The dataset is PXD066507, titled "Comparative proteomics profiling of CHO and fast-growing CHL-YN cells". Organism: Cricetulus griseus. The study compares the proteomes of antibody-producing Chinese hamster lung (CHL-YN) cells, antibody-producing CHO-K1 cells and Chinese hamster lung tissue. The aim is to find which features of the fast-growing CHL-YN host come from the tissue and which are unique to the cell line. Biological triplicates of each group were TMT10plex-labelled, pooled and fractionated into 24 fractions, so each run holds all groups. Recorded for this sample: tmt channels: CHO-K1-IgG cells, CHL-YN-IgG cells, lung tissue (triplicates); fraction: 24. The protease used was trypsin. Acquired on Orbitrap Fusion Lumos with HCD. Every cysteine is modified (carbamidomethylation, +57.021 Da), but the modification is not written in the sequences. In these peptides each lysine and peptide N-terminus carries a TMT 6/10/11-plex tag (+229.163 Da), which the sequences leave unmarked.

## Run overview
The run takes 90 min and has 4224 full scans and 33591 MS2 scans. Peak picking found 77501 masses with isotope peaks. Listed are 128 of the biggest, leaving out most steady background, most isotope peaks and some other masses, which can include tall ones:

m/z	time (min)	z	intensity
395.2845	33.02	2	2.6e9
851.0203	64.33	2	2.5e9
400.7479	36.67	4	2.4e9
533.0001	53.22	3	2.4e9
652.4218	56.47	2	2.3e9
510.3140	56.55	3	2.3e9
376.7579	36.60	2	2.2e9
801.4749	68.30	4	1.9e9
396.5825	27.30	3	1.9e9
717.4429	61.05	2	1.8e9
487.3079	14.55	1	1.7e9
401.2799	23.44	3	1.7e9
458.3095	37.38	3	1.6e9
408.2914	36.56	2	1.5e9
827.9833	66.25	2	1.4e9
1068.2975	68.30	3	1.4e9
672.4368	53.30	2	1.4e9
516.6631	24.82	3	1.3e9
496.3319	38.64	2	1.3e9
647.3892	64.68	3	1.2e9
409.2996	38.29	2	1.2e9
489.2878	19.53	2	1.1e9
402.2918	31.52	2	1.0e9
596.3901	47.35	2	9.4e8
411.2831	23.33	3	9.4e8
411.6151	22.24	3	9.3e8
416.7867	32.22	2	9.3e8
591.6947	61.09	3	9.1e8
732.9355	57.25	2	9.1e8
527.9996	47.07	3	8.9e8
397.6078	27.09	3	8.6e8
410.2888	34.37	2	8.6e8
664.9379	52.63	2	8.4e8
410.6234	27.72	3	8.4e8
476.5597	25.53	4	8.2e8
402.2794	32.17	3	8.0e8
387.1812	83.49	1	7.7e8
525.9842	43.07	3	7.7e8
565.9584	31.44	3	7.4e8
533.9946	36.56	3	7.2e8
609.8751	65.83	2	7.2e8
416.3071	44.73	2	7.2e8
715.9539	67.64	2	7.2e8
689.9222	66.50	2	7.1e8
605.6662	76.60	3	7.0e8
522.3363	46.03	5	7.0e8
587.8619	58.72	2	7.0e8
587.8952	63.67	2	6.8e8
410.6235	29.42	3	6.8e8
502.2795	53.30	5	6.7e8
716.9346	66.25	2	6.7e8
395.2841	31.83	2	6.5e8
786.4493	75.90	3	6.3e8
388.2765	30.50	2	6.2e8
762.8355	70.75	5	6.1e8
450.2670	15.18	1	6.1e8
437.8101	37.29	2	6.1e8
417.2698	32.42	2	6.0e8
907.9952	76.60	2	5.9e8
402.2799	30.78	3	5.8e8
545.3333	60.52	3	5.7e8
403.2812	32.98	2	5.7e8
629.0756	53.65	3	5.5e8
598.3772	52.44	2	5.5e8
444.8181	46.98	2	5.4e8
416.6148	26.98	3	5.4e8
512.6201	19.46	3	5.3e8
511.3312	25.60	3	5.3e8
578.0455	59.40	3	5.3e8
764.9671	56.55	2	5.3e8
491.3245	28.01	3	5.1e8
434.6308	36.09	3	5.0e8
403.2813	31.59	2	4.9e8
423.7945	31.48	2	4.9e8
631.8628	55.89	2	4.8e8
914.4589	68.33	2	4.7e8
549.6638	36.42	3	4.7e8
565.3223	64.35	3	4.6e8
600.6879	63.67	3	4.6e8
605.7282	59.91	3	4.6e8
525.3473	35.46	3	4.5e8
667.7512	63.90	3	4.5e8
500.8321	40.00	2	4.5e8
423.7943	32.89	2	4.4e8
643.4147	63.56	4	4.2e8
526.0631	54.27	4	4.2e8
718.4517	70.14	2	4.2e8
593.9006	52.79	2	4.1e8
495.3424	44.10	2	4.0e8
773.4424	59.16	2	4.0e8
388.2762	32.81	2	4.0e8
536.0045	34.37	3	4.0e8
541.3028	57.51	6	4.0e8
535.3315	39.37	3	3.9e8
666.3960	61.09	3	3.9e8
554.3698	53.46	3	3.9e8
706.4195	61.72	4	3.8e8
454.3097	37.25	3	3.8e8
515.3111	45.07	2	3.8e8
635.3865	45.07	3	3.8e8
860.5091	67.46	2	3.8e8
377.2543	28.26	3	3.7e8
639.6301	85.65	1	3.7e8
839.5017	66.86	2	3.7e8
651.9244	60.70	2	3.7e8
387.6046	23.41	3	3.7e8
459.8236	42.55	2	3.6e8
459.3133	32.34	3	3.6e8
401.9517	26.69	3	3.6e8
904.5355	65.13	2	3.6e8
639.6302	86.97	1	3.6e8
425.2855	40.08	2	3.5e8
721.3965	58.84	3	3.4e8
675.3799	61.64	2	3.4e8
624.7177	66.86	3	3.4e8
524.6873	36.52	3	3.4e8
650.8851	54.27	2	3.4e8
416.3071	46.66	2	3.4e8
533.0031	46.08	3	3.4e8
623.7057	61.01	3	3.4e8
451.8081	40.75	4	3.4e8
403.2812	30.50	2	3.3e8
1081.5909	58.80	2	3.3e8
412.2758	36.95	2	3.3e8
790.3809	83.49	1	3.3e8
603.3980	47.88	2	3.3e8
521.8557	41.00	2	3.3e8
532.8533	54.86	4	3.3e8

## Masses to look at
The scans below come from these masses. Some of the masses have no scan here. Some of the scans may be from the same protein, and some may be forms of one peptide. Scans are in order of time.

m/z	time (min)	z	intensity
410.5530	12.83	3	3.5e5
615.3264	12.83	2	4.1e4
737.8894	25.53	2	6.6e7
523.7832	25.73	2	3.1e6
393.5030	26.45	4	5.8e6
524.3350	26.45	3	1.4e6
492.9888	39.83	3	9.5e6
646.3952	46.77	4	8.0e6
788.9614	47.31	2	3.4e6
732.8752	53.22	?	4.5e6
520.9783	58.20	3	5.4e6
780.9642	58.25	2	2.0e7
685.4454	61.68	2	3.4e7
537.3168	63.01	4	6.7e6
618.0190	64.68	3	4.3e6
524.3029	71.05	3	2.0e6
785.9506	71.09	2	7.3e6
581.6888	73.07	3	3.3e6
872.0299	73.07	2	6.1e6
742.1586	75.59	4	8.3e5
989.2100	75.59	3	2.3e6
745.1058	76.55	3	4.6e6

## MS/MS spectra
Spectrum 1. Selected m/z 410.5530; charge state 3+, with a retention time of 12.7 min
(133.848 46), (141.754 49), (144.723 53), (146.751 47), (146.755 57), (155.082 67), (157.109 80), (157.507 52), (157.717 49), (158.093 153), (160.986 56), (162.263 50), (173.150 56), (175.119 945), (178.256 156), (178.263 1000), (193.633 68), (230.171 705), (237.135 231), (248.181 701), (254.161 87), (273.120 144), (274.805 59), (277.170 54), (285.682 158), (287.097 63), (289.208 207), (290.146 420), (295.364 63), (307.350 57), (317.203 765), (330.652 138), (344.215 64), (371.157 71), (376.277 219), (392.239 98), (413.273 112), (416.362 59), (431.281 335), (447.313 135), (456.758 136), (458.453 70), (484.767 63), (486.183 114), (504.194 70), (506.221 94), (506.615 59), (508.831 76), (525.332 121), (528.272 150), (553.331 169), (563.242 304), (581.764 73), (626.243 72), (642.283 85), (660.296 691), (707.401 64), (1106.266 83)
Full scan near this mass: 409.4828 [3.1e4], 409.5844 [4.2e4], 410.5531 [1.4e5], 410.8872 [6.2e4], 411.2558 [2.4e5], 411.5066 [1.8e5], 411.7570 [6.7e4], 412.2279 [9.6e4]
Candidate peptides: {"SPRPGSEDR": 0.90}
Matched peaks: y1 (175.119); b1 (317.203); tag ion (230.171); y6 (660.296); y2 (290.146); y5 (563.242); a1 (289.208); b3-NH3 (553.331); b3++ (285.682); y1-NH3 (158.093); b8++ (528.272); y2-NH3 (273.120); y6++ (330.652); int PGSED (486.183); y4 (506.221); int PR (254.161); y6-H2O (642.283); y1-H2O (157.109); int PGSE (371.157); int PG (155.082); b5-NH3 (707.401); b3-NH3++ (277.170)

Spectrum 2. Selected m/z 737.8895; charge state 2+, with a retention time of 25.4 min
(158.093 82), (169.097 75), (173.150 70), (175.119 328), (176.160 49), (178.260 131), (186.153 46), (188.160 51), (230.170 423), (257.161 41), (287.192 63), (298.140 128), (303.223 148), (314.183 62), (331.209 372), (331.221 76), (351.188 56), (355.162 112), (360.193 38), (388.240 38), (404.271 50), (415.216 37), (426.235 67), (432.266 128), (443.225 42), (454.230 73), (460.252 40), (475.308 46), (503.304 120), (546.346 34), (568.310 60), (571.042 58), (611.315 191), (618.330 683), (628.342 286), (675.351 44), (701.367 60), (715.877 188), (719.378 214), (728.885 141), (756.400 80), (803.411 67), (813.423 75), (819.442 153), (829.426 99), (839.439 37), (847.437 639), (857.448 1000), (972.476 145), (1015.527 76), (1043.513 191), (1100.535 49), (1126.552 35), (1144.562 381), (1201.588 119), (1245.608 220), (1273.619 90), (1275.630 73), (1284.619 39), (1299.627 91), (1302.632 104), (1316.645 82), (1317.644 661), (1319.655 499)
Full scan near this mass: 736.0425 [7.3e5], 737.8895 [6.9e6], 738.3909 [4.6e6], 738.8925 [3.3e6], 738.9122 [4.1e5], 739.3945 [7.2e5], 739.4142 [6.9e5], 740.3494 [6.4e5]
Candidate peptides: {"TTADTQPAEGVR": 0.99}
Matched peaks: y8 (857.448); b4 (618.330); b6 (847.437); tag ion (230.170); b9 (1144.562); y3 (331.209); y1 (175.119); y6 (628.342); b5 (719.378); y10 (1043.513); y6-NH3 (611.315); a6 (819.442); a1 (303.223); y9 (972.476); precursor-H2O++ (728.885); int PAE (298.140); b2 (432.266); b3 (503.304); b10 (1201.588); int PAEG (355.162); b6-H2O (829.426); y1-NH3 (158.093); y7 (756.400); b8 (1015.527); b1 (331.221); int PA (169.097); int PAEGV (454.230); y3-NH3 (314.183); b5-H2O (701.367); a2 (404.271); a3 (475.308); y4-NH3 (443.225); y2-NH3 (257.161); y4 (460.252); y8-H2O (839.439); b9-H2O (1126.552)

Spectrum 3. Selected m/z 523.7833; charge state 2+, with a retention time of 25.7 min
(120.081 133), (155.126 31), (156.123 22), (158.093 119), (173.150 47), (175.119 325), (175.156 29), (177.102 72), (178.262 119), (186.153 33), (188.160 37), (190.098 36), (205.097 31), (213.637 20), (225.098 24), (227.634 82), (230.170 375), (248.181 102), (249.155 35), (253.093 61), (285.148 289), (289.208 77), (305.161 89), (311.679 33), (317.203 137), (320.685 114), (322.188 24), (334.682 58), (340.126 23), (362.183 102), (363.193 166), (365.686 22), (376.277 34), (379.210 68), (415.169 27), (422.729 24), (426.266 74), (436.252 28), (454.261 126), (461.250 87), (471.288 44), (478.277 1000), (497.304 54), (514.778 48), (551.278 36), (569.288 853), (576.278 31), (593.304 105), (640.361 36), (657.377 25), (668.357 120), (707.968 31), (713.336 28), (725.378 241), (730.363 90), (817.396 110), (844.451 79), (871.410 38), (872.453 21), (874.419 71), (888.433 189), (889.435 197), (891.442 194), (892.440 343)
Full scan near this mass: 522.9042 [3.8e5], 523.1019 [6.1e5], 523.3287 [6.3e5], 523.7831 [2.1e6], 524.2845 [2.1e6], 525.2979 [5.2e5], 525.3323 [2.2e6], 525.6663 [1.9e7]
Candidate peptides: {"SHDVGFR": 0.99}
Matched peaks: y4 (478.277); b3 (569.288); tag ion (230.170); y1 (175.119); b5 (725.378); b5++ (363.193); b1 (317.203); imm. F (120.081); b2 (454.261); b4 (668.357); y1-NH3 (158.093); y5 (593.304); y3-NH3 (362.183); y6 (730.363); y2-NH3 (305.161); y4-NH3 (461.250); a6 (844.451); a1 (289.208); a2 (426.266); int GF-CO (177.102); y3 (379.210); int HD (253.093); b4++ (334.682); precursor-H2O++ (514.778); a4 (640.361); b3-H2O (551.278); y5-NH3 (576.278); int GF (205.097); b2-H2O (436.252); y6-NH3 (713.336); int HD-CO (225.098); y2 (322.188); y6++ (365.686); b6 (872.453)

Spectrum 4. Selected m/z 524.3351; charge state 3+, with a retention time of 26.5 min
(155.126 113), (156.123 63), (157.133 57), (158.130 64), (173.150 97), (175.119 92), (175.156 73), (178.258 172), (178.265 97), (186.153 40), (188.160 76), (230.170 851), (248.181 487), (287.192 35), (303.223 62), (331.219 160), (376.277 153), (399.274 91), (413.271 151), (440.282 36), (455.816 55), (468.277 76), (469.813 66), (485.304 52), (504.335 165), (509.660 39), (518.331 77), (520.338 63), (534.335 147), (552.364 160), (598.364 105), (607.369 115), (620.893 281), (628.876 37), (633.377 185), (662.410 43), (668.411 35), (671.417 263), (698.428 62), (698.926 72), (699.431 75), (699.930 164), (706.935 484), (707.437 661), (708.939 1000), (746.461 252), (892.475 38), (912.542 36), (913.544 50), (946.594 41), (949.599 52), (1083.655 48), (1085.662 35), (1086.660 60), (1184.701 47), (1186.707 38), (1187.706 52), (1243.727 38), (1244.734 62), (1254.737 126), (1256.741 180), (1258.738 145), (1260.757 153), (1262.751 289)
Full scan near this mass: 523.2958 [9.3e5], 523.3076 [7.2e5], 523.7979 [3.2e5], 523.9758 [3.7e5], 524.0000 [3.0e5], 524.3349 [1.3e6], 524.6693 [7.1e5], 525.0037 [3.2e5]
Candidate peptides: {"THKLEQK": 0.99}
Matched peaks: tag ion (230.170); y6++ (620.893); y4 (746.461); y3 (633.377); y2 (504.335); b1 (331.219); y5++ (552.364); y1 (376.277); b3++ (413.271); b5++ (534.335); b6++ (598.364); precursor-H2O+++ (518.331); b2 (468.277); b4++ (469.813); a1 (303.223); a2 (440.282)

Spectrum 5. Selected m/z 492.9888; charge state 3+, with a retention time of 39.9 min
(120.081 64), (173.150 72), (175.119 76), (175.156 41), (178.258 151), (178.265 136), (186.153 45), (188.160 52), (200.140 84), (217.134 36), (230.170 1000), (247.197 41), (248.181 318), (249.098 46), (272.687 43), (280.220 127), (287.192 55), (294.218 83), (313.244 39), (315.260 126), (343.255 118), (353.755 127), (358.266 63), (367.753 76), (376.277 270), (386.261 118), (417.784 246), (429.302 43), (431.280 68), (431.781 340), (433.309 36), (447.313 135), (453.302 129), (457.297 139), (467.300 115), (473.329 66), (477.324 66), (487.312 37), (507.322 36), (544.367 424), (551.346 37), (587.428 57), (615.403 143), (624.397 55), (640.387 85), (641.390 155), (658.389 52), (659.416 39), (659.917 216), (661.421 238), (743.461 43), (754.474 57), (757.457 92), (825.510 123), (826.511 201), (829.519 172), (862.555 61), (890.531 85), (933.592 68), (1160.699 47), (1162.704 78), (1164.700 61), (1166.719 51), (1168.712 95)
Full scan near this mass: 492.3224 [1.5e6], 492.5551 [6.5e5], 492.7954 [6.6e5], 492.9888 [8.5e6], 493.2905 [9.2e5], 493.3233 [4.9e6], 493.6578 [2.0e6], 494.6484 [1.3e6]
Candidate peptides: {"KFQAPAK": 0.99}
Matched peaks: tag ion (230.170); y3 (544.367); b3++ (431.781); y1 (376.277); y4 (615.403); y2 (447.313); b4++ (467.300); y6 (890.531); b1++ (294.218); b2++ (367.753); b4 (933.592); imm. F (120.081); y1-H2O (358.266); b3 (862.555); b1 (587.428); y3++ (272.687); y2-H2O (429.302); y5 (743.461); precursor-NH3+++ (487.312); b6++ (551.346)

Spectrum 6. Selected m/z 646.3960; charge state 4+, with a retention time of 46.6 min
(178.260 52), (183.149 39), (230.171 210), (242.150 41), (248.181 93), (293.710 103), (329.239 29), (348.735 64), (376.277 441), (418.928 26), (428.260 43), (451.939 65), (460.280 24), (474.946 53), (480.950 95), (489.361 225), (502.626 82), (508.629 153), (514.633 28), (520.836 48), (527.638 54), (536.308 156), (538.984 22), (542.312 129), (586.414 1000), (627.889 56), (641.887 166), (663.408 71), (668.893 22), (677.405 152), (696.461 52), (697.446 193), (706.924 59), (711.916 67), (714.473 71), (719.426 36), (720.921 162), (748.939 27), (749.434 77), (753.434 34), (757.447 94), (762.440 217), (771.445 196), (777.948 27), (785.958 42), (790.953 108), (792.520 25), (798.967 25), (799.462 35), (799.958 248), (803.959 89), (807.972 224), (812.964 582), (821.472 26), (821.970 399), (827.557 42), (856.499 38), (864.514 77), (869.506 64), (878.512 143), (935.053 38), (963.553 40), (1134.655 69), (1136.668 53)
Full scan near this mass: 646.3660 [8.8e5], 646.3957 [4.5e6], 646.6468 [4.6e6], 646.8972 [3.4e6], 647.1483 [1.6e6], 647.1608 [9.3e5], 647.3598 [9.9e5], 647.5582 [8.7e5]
Candidate peptides: {"RKPAEGGQASTTILQPLK": 0.99}
Matched peaks: y3 (586.414); b12-H2O++ (812.964); y1 (376.277); b12++ (821.970); y2 (489.361); b11-H2O++ (762.440); tag ion (230.171); b11++ (771.445); y4-NH3 (697.446); b8++ (641.887); b10++ (720.921); b9++ (677.405); b13++ (878.512); y3++ (293.710); b10+++ (480.950); y4 (714.473); b10-H2O++ (711.916); b9+++ (451.939); b13-H2O++ (869.506); y4-H2O (696.461); b5++ (520.836); b8+++ (428.260); y5 (827.557); int LQ (242.150); b14++ (935.053); b11+++ (514.633); b9-NH3++ (668.893)

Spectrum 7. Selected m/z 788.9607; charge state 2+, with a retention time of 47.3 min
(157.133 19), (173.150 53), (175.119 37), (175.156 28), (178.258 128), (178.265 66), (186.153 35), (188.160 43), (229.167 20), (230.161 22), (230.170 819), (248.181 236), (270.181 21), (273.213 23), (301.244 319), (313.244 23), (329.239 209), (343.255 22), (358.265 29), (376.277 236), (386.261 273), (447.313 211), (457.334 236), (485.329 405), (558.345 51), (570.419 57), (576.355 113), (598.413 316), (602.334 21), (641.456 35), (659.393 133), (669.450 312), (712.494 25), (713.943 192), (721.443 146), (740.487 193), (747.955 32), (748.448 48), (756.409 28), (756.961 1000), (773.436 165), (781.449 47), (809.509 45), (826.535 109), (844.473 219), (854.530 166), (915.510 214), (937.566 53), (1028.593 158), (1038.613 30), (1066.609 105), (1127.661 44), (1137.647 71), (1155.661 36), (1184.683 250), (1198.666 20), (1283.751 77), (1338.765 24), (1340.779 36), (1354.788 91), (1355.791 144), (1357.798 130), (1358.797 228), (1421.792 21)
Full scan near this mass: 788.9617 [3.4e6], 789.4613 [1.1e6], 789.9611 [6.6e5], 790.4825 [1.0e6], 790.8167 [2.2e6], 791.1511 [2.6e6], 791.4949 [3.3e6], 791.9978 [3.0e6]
Candidate peptides: {"VGVLAANM[Oxidation]EAK": 0.99}
Matched peaks: precursor-CH4SO++ (756.961); tag ion (230.170); b3 (485.329); a1 (301.244); b4 (598.413); b5 (669.450); b2 (386.261); y10-CH4SO (1184.683); a3 (457.334); y1 (376.277); y6-CH4SO (844.473); y7-CH4SO (915.510); y2 (447.313); b1 (329.239); b6 (740.487); b7 (854.530); y5-CH4SO (773.436); y8-CH4SO (1028.593); y4-CH4SO (659.393); y3 (576.355); a7 (826.535); b9-CH4SO (1066.609); b10-CH4SO (1137.647); a4 (570.419); b8-CH4SO (937.566); y3-H2O (558.345); y9-CH4SO (1127.661); a5 (641.456); a2 (358.265); a6 (712.494); int GVL (270.181)

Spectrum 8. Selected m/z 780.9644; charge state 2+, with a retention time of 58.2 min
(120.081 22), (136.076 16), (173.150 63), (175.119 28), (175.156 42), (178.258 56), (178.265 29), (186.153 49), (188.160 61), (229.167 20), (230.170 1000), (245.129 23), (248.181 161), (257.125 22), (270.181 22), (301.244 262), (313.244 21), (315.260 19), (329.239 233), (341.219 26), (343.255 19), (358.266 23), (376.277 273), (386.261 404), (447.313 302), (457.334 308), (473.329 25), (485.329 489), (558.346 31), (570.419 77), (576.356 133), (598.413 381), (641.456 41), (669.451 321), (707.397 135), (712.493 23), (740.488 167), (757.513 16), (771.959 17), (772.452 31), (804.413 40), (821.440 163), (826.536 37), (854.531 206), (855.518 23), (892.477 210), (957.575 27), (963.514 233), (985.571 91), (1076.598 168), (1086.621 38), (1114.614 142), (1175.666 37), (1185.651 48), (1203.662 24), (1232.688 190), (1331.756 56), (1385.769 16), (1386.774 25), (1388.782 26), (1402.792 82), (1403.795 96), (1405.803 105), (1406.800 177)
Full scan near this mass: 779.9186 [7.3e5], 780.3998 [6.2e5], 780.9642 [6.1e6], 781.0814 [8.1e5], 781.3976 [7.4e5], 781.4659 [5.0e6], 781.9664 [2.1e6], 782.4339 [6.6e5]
Relative to scan 7, this peptide measures about 15.99 Da lighter. The peaks in common include scan 7's b3, b4, b5, b6, b7, y1, y2 and y3.
Candidate peptides: {"VGVLAANMEAK": 0.99}
Matched peaks: tag ion (230.170); b3 (485.329); b2 (386.261); b4 (598.413); b5 (669.451); a3 (457.334); y2 (447.313); y1 (376.277); a1 (301.244); y7 (963.514); b1 (329.239); y6 (892.477); b7 (854.531); y10 (1232.688); y8 (1076.598); b6 (740.488); y5 (821.440); b9 (1114.614); y4 (707.397); y3 (576.356); b8 (985.571); a4 (570.419); b10 (1185.651); a5 (641.456); y5-NH3 (804.413); a9 (1086.621); a7 (826.536); y9 (1175.666); precursor-NH3++ (772.452); y3-H2O (558.346); a8 (957.575); int GVLA (341.219); a6 (712.493); a2 (358.266); int GVL (270.181); int AAN (257.125); precursor-H2O++ (771.959)

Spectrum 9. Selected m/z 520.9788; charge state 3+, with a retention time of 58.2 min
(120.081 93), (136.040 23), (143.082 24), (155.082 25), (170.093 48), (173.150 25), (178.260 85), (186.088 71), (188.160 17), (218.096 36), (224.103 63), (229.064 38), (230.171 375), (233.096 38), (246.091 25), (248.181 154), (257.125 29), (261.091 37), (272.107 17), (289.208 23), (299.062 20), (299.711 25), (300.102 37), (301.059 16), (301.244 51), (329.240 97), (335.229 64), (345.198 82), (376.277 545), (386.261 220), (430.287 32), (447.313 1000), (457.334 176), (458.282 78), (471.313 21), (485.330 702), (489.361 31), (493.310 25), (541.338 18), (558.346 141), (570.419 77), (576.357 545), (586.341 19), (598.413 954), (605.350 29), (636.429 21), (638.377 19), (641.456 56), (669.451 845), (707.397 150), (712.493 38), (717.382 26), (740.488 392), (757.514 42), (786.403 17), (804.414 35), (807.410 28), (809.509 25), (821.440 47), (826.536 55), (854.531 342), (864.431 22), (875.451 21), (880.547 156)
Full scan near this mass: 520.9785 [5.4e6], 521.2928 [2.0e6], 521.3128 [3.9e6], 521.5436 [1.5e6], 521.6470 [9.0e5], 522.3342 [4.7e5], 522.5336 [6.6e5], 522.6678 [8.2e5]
Same neutral mass as scan 8, in a different charge state and at about the same time. Shared peaks include scan 8's b5, b6, b7, y1, y2, y3, y4 and y5.
Candidate peptides: {"VGVLAANMEAK": 0.99}
Matched peaks: y2 (447.313); b4 (598.413); b5 (669.451); b3 (485.330); y1 (376.277); y3 (576.357); b6 (740.488); tag ion (230.171); b7 (854.531); b2 (386.261); a3 (457.334); y4 (707.397); y3-H2O (558.346); b1 (329.240); y4-H2O++ (345.198); a4 (570.419); int AN (186.088); a5 (641.456); a7 (826.536); a1 (301.244); y5 (821.440); a6 (712.493); int ME-CO (233.096); int ME (261.091); int NM-CO (218.096); y5-NH3 (804.414); y2-NH3 (430.287); int AAN (257.125); int NM (246.091); int AA (143.082); y6-NH3 (875.451)

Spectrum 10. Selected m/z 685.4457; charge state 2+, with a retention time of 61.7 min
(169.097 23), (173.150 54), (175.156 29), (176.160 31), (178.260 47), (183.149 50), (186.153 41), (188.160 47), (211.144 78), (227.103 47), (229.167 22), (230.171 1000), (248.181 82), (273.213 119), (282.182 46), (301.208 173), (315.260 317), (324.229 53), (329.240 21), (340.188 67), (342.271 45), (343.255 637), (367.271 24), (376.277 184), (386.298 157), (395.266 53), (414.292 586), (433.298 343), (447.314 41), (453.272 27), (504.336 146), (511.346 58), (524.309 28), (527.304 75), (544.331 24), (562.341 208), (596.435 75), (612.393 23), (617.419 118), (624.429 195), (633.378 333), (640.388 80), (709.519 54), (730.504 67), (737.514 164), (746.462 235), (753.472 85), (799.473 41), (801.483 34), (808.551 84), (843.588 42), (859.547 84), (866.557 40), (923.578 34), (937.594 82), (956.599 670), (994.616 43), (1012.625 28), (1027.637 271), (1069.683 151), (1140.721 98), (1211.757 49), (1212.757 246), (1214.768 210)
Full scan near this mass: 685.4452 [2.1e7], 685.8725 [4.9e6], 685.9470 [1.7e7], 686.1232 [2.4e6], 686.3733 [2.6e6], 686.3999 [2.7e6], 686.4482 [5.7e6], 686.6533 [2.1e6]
Candidate peptides: {"LAPLLAEGK": 0.99}
Matched peaks: tag ion (230.171); y7 (956.599); b1 (343.255); b2 (414.292); y2 (433.298); y4 (633.378); a1 (315.260); y8 (1027.637); y5 (746.462); y3 (562.341); b4 (624.429); y1 (376.277); b5 (737.514); a2 (386.298); y6 (859.547); b6 (808.551); b7 (937.594); int PL (211.144); a4 (596.435); b3 (511.346); a5 (709.519); int PLL (324.229); int APLL (395.266); int PL-CO (183.149); int APL (282.182); b8 (994.616); int PLLAE (524.309); y3-H2O (544.331); int AP (169.097)

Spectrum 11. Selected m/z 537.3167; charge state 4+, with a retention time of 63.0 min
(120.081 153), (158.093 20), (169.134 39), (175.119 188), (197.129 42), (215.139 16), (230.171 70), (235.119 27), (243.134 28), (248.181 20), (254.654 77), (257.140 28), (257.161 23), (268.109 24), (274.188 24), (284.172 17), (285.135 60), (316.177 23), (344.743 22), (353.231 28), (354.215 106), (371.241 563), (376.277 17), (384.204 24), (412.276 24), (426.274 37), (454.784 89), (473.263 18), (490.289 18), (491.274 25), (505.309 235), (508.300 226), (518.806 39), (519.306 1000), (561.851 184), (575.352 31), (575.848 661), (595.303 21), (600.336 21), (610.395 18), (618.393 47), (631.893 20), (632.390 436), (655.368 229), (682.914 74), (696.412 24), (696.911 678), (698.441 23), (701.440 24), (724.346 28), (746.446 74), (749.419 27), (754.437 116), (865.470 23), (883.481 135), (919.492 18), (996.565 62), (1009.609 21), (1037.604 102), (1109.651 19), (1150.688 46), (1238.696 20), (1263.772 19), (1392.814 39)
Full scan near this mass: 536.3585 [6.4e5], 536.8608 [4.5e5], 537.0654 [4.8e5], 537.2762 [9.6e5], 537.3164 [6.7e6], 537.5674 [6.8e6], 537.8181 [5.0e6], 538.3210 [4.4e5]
Candidate peptides: {"KTYGEILEVFHPVR": 0.99}
Matched peaks: b5++ (519.306); b8++ (696.911); b6++ (575.848); y3 (371.241); b7++ (632.390); y5 (655.368); y4 (508.300); y1 (175.119); imm. F (120.081); y7 (883.481); y6 (754.437); y3-NH3 (354.215); b5 (1037.604); b4++ (454.784); y4++ (254.654); b9++ (746.446); tag ion (230.171); y8 (996.565); int FH (285.135); b6 (1150.688); int PV (197.129); int PV-CO (169.134); b8 (1392.814); b3++ (426.274); y3-H2O (353.231); int EI (243.134); int FH-CO (257.140); int HP (235.119); y4-NH3 (491.274); y2 (274.188); int VFH (384.204); y7-H2O (865.470); y2-NH3 (257.161); b2++ (344.743); a5 (1009.609); y10 (1238.696); y1-NH3 (158.093); b7 (1263.772); y9 (1109.651); y4-H2O (490.289); int EI-CO (215.139)

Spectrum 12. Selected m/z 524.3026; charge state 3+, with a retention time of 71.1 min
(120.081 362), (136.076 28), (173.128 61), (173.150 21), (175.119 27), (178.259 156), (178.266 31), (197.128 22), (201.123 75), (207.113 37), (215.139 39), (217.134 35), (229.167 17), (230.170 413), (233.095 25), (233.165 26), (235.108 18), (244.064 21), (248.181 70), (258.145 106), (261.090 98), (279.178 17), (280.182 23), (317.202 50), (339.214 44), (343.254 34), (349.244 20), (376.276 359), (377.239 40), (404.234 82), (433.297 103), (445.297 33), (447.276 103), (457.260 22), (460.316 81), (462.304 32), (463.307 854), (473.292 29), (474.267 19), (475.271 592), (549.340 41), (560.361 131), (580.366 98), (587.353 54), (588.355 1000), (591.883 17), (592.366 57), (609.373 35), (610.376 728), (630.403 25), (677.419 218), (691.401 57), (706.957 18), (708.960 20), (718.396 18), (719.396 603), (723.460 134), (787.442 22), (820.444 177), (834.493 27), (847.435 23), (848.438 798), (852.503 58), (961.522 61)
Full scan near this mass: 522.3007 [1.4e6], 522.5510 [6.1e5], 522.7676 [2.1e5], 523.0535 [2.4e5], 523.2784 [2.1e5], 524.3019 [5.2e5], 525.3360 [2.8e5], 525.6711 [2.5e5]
Candidate peptides: {"SSAIMEIFSK": 0.99}
Matched peaks: b4 (588.355); y2 (463.307); b6 (848.438); y3 (610.376); b5 (719.396); b3 (475.271); tag ion (230.170); imm. F (120.081); y1 (376.276); a6 (820.444); y4 (723.460); a4 (560.361); a3 (447.276); int ME (261.090); b2 (404.234); b7 (961.522); y5 (852.503); y3-H2O (592.366); a5 (691.401); b1 (317.202); int FS-CO (207.113); y2-H2O (445.297); y5-H2O (834.493); int ME-CO (233.095); b3-H2O (457.260); int FS (235.108)

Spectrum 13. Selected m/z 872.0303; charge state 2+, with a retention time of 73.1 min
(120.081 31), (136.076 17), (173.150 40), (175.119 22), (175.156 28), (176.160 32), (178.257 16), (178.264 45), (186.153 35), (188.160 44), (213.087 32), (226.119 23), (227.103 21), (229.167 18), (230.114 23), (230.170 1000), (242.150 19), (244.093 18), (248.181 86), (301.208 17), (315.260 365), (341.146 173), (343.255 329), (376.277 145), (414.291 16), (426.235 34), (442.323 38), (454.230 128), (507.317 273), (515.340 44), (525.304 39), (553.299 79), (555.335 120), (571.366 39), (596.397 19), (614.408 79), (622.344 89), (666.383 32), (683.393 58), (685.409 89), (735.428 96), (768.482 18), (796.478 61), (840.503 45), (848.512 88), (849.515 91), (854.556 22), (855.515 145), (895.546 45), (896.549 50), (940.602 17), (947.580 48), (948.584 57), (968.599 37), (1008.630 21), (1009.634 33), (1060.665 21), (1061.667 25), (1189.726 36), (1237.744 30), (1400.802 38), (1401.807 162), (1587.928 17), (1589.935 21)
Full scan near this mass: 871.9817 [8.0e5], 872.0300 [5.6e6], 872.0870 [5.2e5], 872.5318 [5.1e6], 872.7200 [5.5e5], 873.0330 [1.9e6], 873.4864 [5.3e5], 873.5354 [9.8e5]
Candidate peptides: {"IPDQLVILDMK": 0.99}
Matched peaks: tag ion (230.170); a1 (315.260); b1 (343.255); y2 (507.317); int PDQ (341.146); y1 (376.277); int PDQL (454.230); b3 (555.335); y4 (735.428); y5 M+1 (849.515); y3 (622.344); y5 (848.512); int PDQLV (553.299); b5 (796.478); b4 (683.393); y6 M+1 (948.584); b6 M+1 (896.549); y6 (947.580); b6 (895.546); y10 (1400.802); int PDQLVI (666.383); y7 M+1 (1061.667); b7 (1008.630); y7 (1060.665); a5 (768.482)

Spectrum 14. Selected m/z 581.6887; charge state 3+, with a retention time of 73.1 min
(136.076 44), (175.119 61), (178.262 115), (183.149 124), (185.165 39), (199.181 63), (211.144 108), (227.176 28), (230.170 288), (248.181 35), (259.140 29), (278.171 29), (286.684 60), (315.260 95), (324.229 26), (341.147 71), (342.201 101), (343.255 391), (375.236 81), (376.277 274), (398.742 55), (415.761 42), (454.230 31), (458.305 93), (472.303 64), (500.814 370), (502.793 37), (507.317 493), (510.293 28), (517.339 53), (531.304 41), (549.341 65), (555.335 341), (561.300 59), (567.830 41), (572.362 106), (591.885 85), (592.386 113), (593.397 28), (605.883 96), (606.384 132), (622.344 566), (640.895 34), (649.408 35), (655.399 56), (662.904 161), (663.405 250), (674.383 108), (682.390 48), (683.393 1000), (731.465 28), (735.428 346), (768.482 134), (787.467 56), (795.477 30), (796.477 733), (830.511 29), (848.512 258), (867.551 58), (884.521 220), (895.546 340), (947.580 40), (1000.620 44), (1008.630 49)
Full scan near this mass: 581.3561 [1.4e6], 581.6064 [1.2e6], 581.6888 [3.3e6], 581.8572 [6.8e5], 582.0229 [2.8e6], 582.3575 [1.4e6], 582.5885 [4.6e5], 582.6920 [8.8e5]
Same neutral mass as scan 13, at another charge and at about the same time. Shared peaks include scan 13's b6, b7, y1, y2, y3, y4, y5 and y6.
Candidate peptides: {"IPDQLVILDMK": 0.99}
Matched peaks: b4 (683.393); b5 (796.477); y3 (622.344); y2 (507.317); b1 (343.255); y4 (735.428); b3 (555.335); b6 (895.546); tag ion (230.170); y1 (376.277); y5 (848.512); a5 (768.482); int ILD (342.201); a1 (315.260); int PDQ (341.147); int IL-CO (199.181); a6 (867.551); a4 (655.399); b7 (1008.630); y6 (947.580); int PDQL (454.230); int IL (227.176)

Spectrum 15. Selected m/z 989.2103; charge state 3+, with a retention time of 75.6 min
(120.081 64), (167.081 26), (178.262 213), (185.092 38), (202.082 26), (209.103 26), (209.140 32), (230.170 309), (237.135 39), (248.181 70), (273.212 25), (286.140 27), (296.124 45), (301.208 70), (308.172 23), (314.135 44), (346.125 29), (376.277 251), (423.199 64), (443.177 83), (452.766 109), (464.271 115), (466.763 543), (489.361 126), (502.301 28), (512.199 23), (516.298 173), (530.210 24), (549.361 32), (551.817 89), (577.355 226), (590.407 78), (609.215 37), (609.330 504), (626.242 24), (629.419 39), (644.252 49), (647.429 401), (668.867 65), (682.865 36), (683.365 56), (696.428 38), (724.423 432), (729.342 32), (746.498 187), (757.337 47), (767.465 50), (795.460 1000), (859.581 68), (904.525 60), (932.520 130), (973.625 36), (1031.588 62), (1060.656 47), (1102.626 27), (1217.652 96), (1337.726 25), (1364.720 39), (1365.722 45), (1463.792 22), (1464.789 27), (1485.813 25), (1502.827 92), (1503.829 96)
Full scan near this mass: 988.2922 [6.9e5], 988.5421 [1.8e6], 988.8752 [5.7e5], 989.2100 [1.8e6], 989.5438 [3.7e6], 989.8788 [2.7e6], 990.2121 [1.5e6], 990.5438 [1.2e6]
Candidate peptides: {"AYLFAHVADFVPSEESNLVGTLK": 0.99}
Matched peaks: b5 (795.460); b6++ (466.763); b9++ (609.330); b4 (724.423); y4 (647.429); tag ion (230.170); y1 (376.277); b3 (577.355); y5 (746.498); b7++ (516.298); b6 (932.520); y2 (489.361); b2 (464.271); b9 (1217.652); y12 M+1 (1503.829); y12 (1502.827); b8++ (551.817); int PSEE (443.177); y3 (590.407); b1 (301.208); y6 (859.581); imm. F (120.081); int HVAD (423.199); b7 (1031.588); a6 (904.525); b10++ M+1 (683.365); a5 (767.465); int PSEESN (644.252); y8 (1060.656); int PSE-H2O (296.124); b10 M+1 (1365.722); int PSE (314.135); b10 (1364.720); int HV (237.135); y4-H2O (629.419); int PS (185.092); a4 (696.428); y7 (973.625); b10++ (682.865); int HV-CO (209.140); a3 (549.361); int SEE (346.125); b11 M+1 (1464.789); int VAD (286.140); b8 (1102.626); int PS-H2O (167.081); int AH (209.103); int SN (202.082); y12-NH3 (1485.813); a1 (273.212); int PSEES (530.210); int AHV (308.172); b11 (1463.792)

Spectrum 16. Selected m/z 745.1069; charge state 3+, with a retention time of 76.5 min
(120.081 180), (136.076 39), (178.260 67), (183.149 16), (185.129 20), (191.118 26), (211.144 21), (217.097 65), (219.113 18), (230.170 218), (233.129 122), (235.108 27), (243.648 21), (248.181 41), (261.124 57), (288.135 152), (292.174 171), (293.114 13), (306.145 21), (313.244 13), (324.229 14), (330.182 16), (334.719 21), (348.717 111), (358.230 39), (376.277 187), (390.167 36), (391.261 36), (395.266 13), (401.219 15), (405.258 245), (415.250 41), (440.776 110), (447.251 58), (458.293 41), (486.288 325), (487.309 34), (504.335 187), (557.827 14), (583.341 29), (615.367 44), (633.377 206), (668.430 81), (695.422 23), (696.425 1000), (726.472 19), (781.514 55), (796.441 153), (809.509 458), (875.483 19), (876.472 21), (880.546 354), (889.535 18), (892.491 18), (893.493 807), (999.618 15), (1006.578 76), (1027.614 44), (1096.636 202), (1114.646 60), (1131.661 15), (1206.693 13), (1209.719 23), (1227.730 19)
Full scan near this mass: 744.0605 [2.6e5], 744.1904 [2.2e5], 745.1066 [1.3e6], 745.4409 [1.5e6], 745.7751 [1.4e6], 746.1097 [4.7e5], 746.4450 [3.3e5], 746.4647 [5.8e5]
Candidate peptides: {"QGAPLIAFSLLPYEQK": 0.99}
Matched peaks: b5 (696.425); y5 (893.493); b6 (809.509); b7 (880.546); b3 (486.288); tag ion (230.170); y3 (633.377); b9-H2O (1096.636); y2 (504.335); y1 (376.277); imm. F (120.081); y4 (796.441); int AFS-H2O (288.135); int PY-CO (233.129); a5 (668.430); y6 (1006.578); int FS-H2O (217.097); b9 (1114.646); y5++ (447.251); int PY (261.124); a6 (781.514); b8 (1027.614); y3-H2O (615.367); b2 (415.250); a3 (458.293); imm. Y (136.076); b1 (358.230); int PYE (390.167); y2-NH3 (487.309); b4 (583.341); int FS (235.108); int AF-CO (191.118); b10-H2O (1209.719); int PL (211.144); int AFS (306.145); y5-NH3 (876.472); int IA (185.129); y5-H2O (875.483); b10 (1227.730); int AF (219.113); int PL-CO (183.149); a8 (999.618); int PLI (324.229); y8 (1206.693); int YE (293.114); int APLI (395.266)

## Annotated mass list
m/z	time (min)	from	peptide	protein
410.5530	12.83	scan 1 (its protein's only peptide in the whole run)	SPRPGSEDR	Dual specificity mitogen-activated protein kinase kinase 7 (A0A061I4V6) (rests on one peptide)
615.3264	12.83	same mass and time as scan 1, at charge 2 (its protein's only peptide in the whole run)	SPRPGSEDR	Dual specificity mitogen-activated protein kinase kinase 7 (A0A061I4V6) (rests on one peptide)
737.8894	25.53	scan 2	TTADTQPAEGVR	Epb41l2
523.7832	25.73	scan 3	SHDVGFR	Lima1
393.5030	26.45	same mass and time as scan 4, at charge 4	THKLEQK	Lima1
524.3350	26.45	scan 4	THKLEQK	Lima1
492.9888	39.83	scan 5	KFQAPAK	Lima1
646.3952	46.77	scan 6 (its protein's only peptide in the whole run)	RKPAEGGQASTTILQPLK	Rpp38 (rests on one peptide)
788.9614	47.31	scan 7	VGVLAANM[Oxidation]EAK	Lima1
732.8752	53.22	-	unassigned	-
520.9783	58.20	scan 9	VGVLAANMEAK	Lima1
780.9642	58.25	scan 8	VGVLAANMEAK	Lima1
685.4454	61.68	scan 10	LAPLLAEGK	Epb41l2
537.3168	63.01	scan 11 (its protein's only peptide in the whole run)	KTYGEILEVFHPVR	Ndufc2 (rests on one peptide)
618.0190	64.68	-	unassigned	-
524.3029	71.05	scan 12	SSAIMEIFSK	Lima1
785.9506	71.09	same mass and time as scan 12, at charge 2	SSAIMEIFSK	Lima1
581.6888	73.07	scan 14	IPDQLVILDMK	Tmed10
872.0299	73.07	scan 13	IPDQLVILDMK	Tmed10
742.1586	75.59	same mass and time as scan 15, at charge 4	AYLFAHVADFVPSEESNLVGTLK	Tsr1
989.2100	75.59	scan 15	AYLFAHVADFVPSEESNLVGTLK	Tsr1
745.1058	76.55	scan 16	QGAPLIAFSLLPYEQK	Tsr1

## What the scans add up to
- Scans 2 and 10: 2 peptides of Band 4.1-like protein 2 (Epb41l2, A0A061IIW3). These scans cover residues 153-164 and 597-605 of its 1050 residues.
- Scans 3, 4, 5, 7, 8, 9 and 12: 5 peptides of LIM domain and actin binding 1 (Lima1, G3HX69). These scans cover residues 31-40, 300-306, 381-387, 501-511 and 726-732 of its 759 residues.
- Scans 15 and 16: 2 peptides of Pre-rRNA-processing protein TSR1 homolog (Tsr1, A0A9J7GF57). These scans cover residues 332-354 and 655-670 of its 884 residues.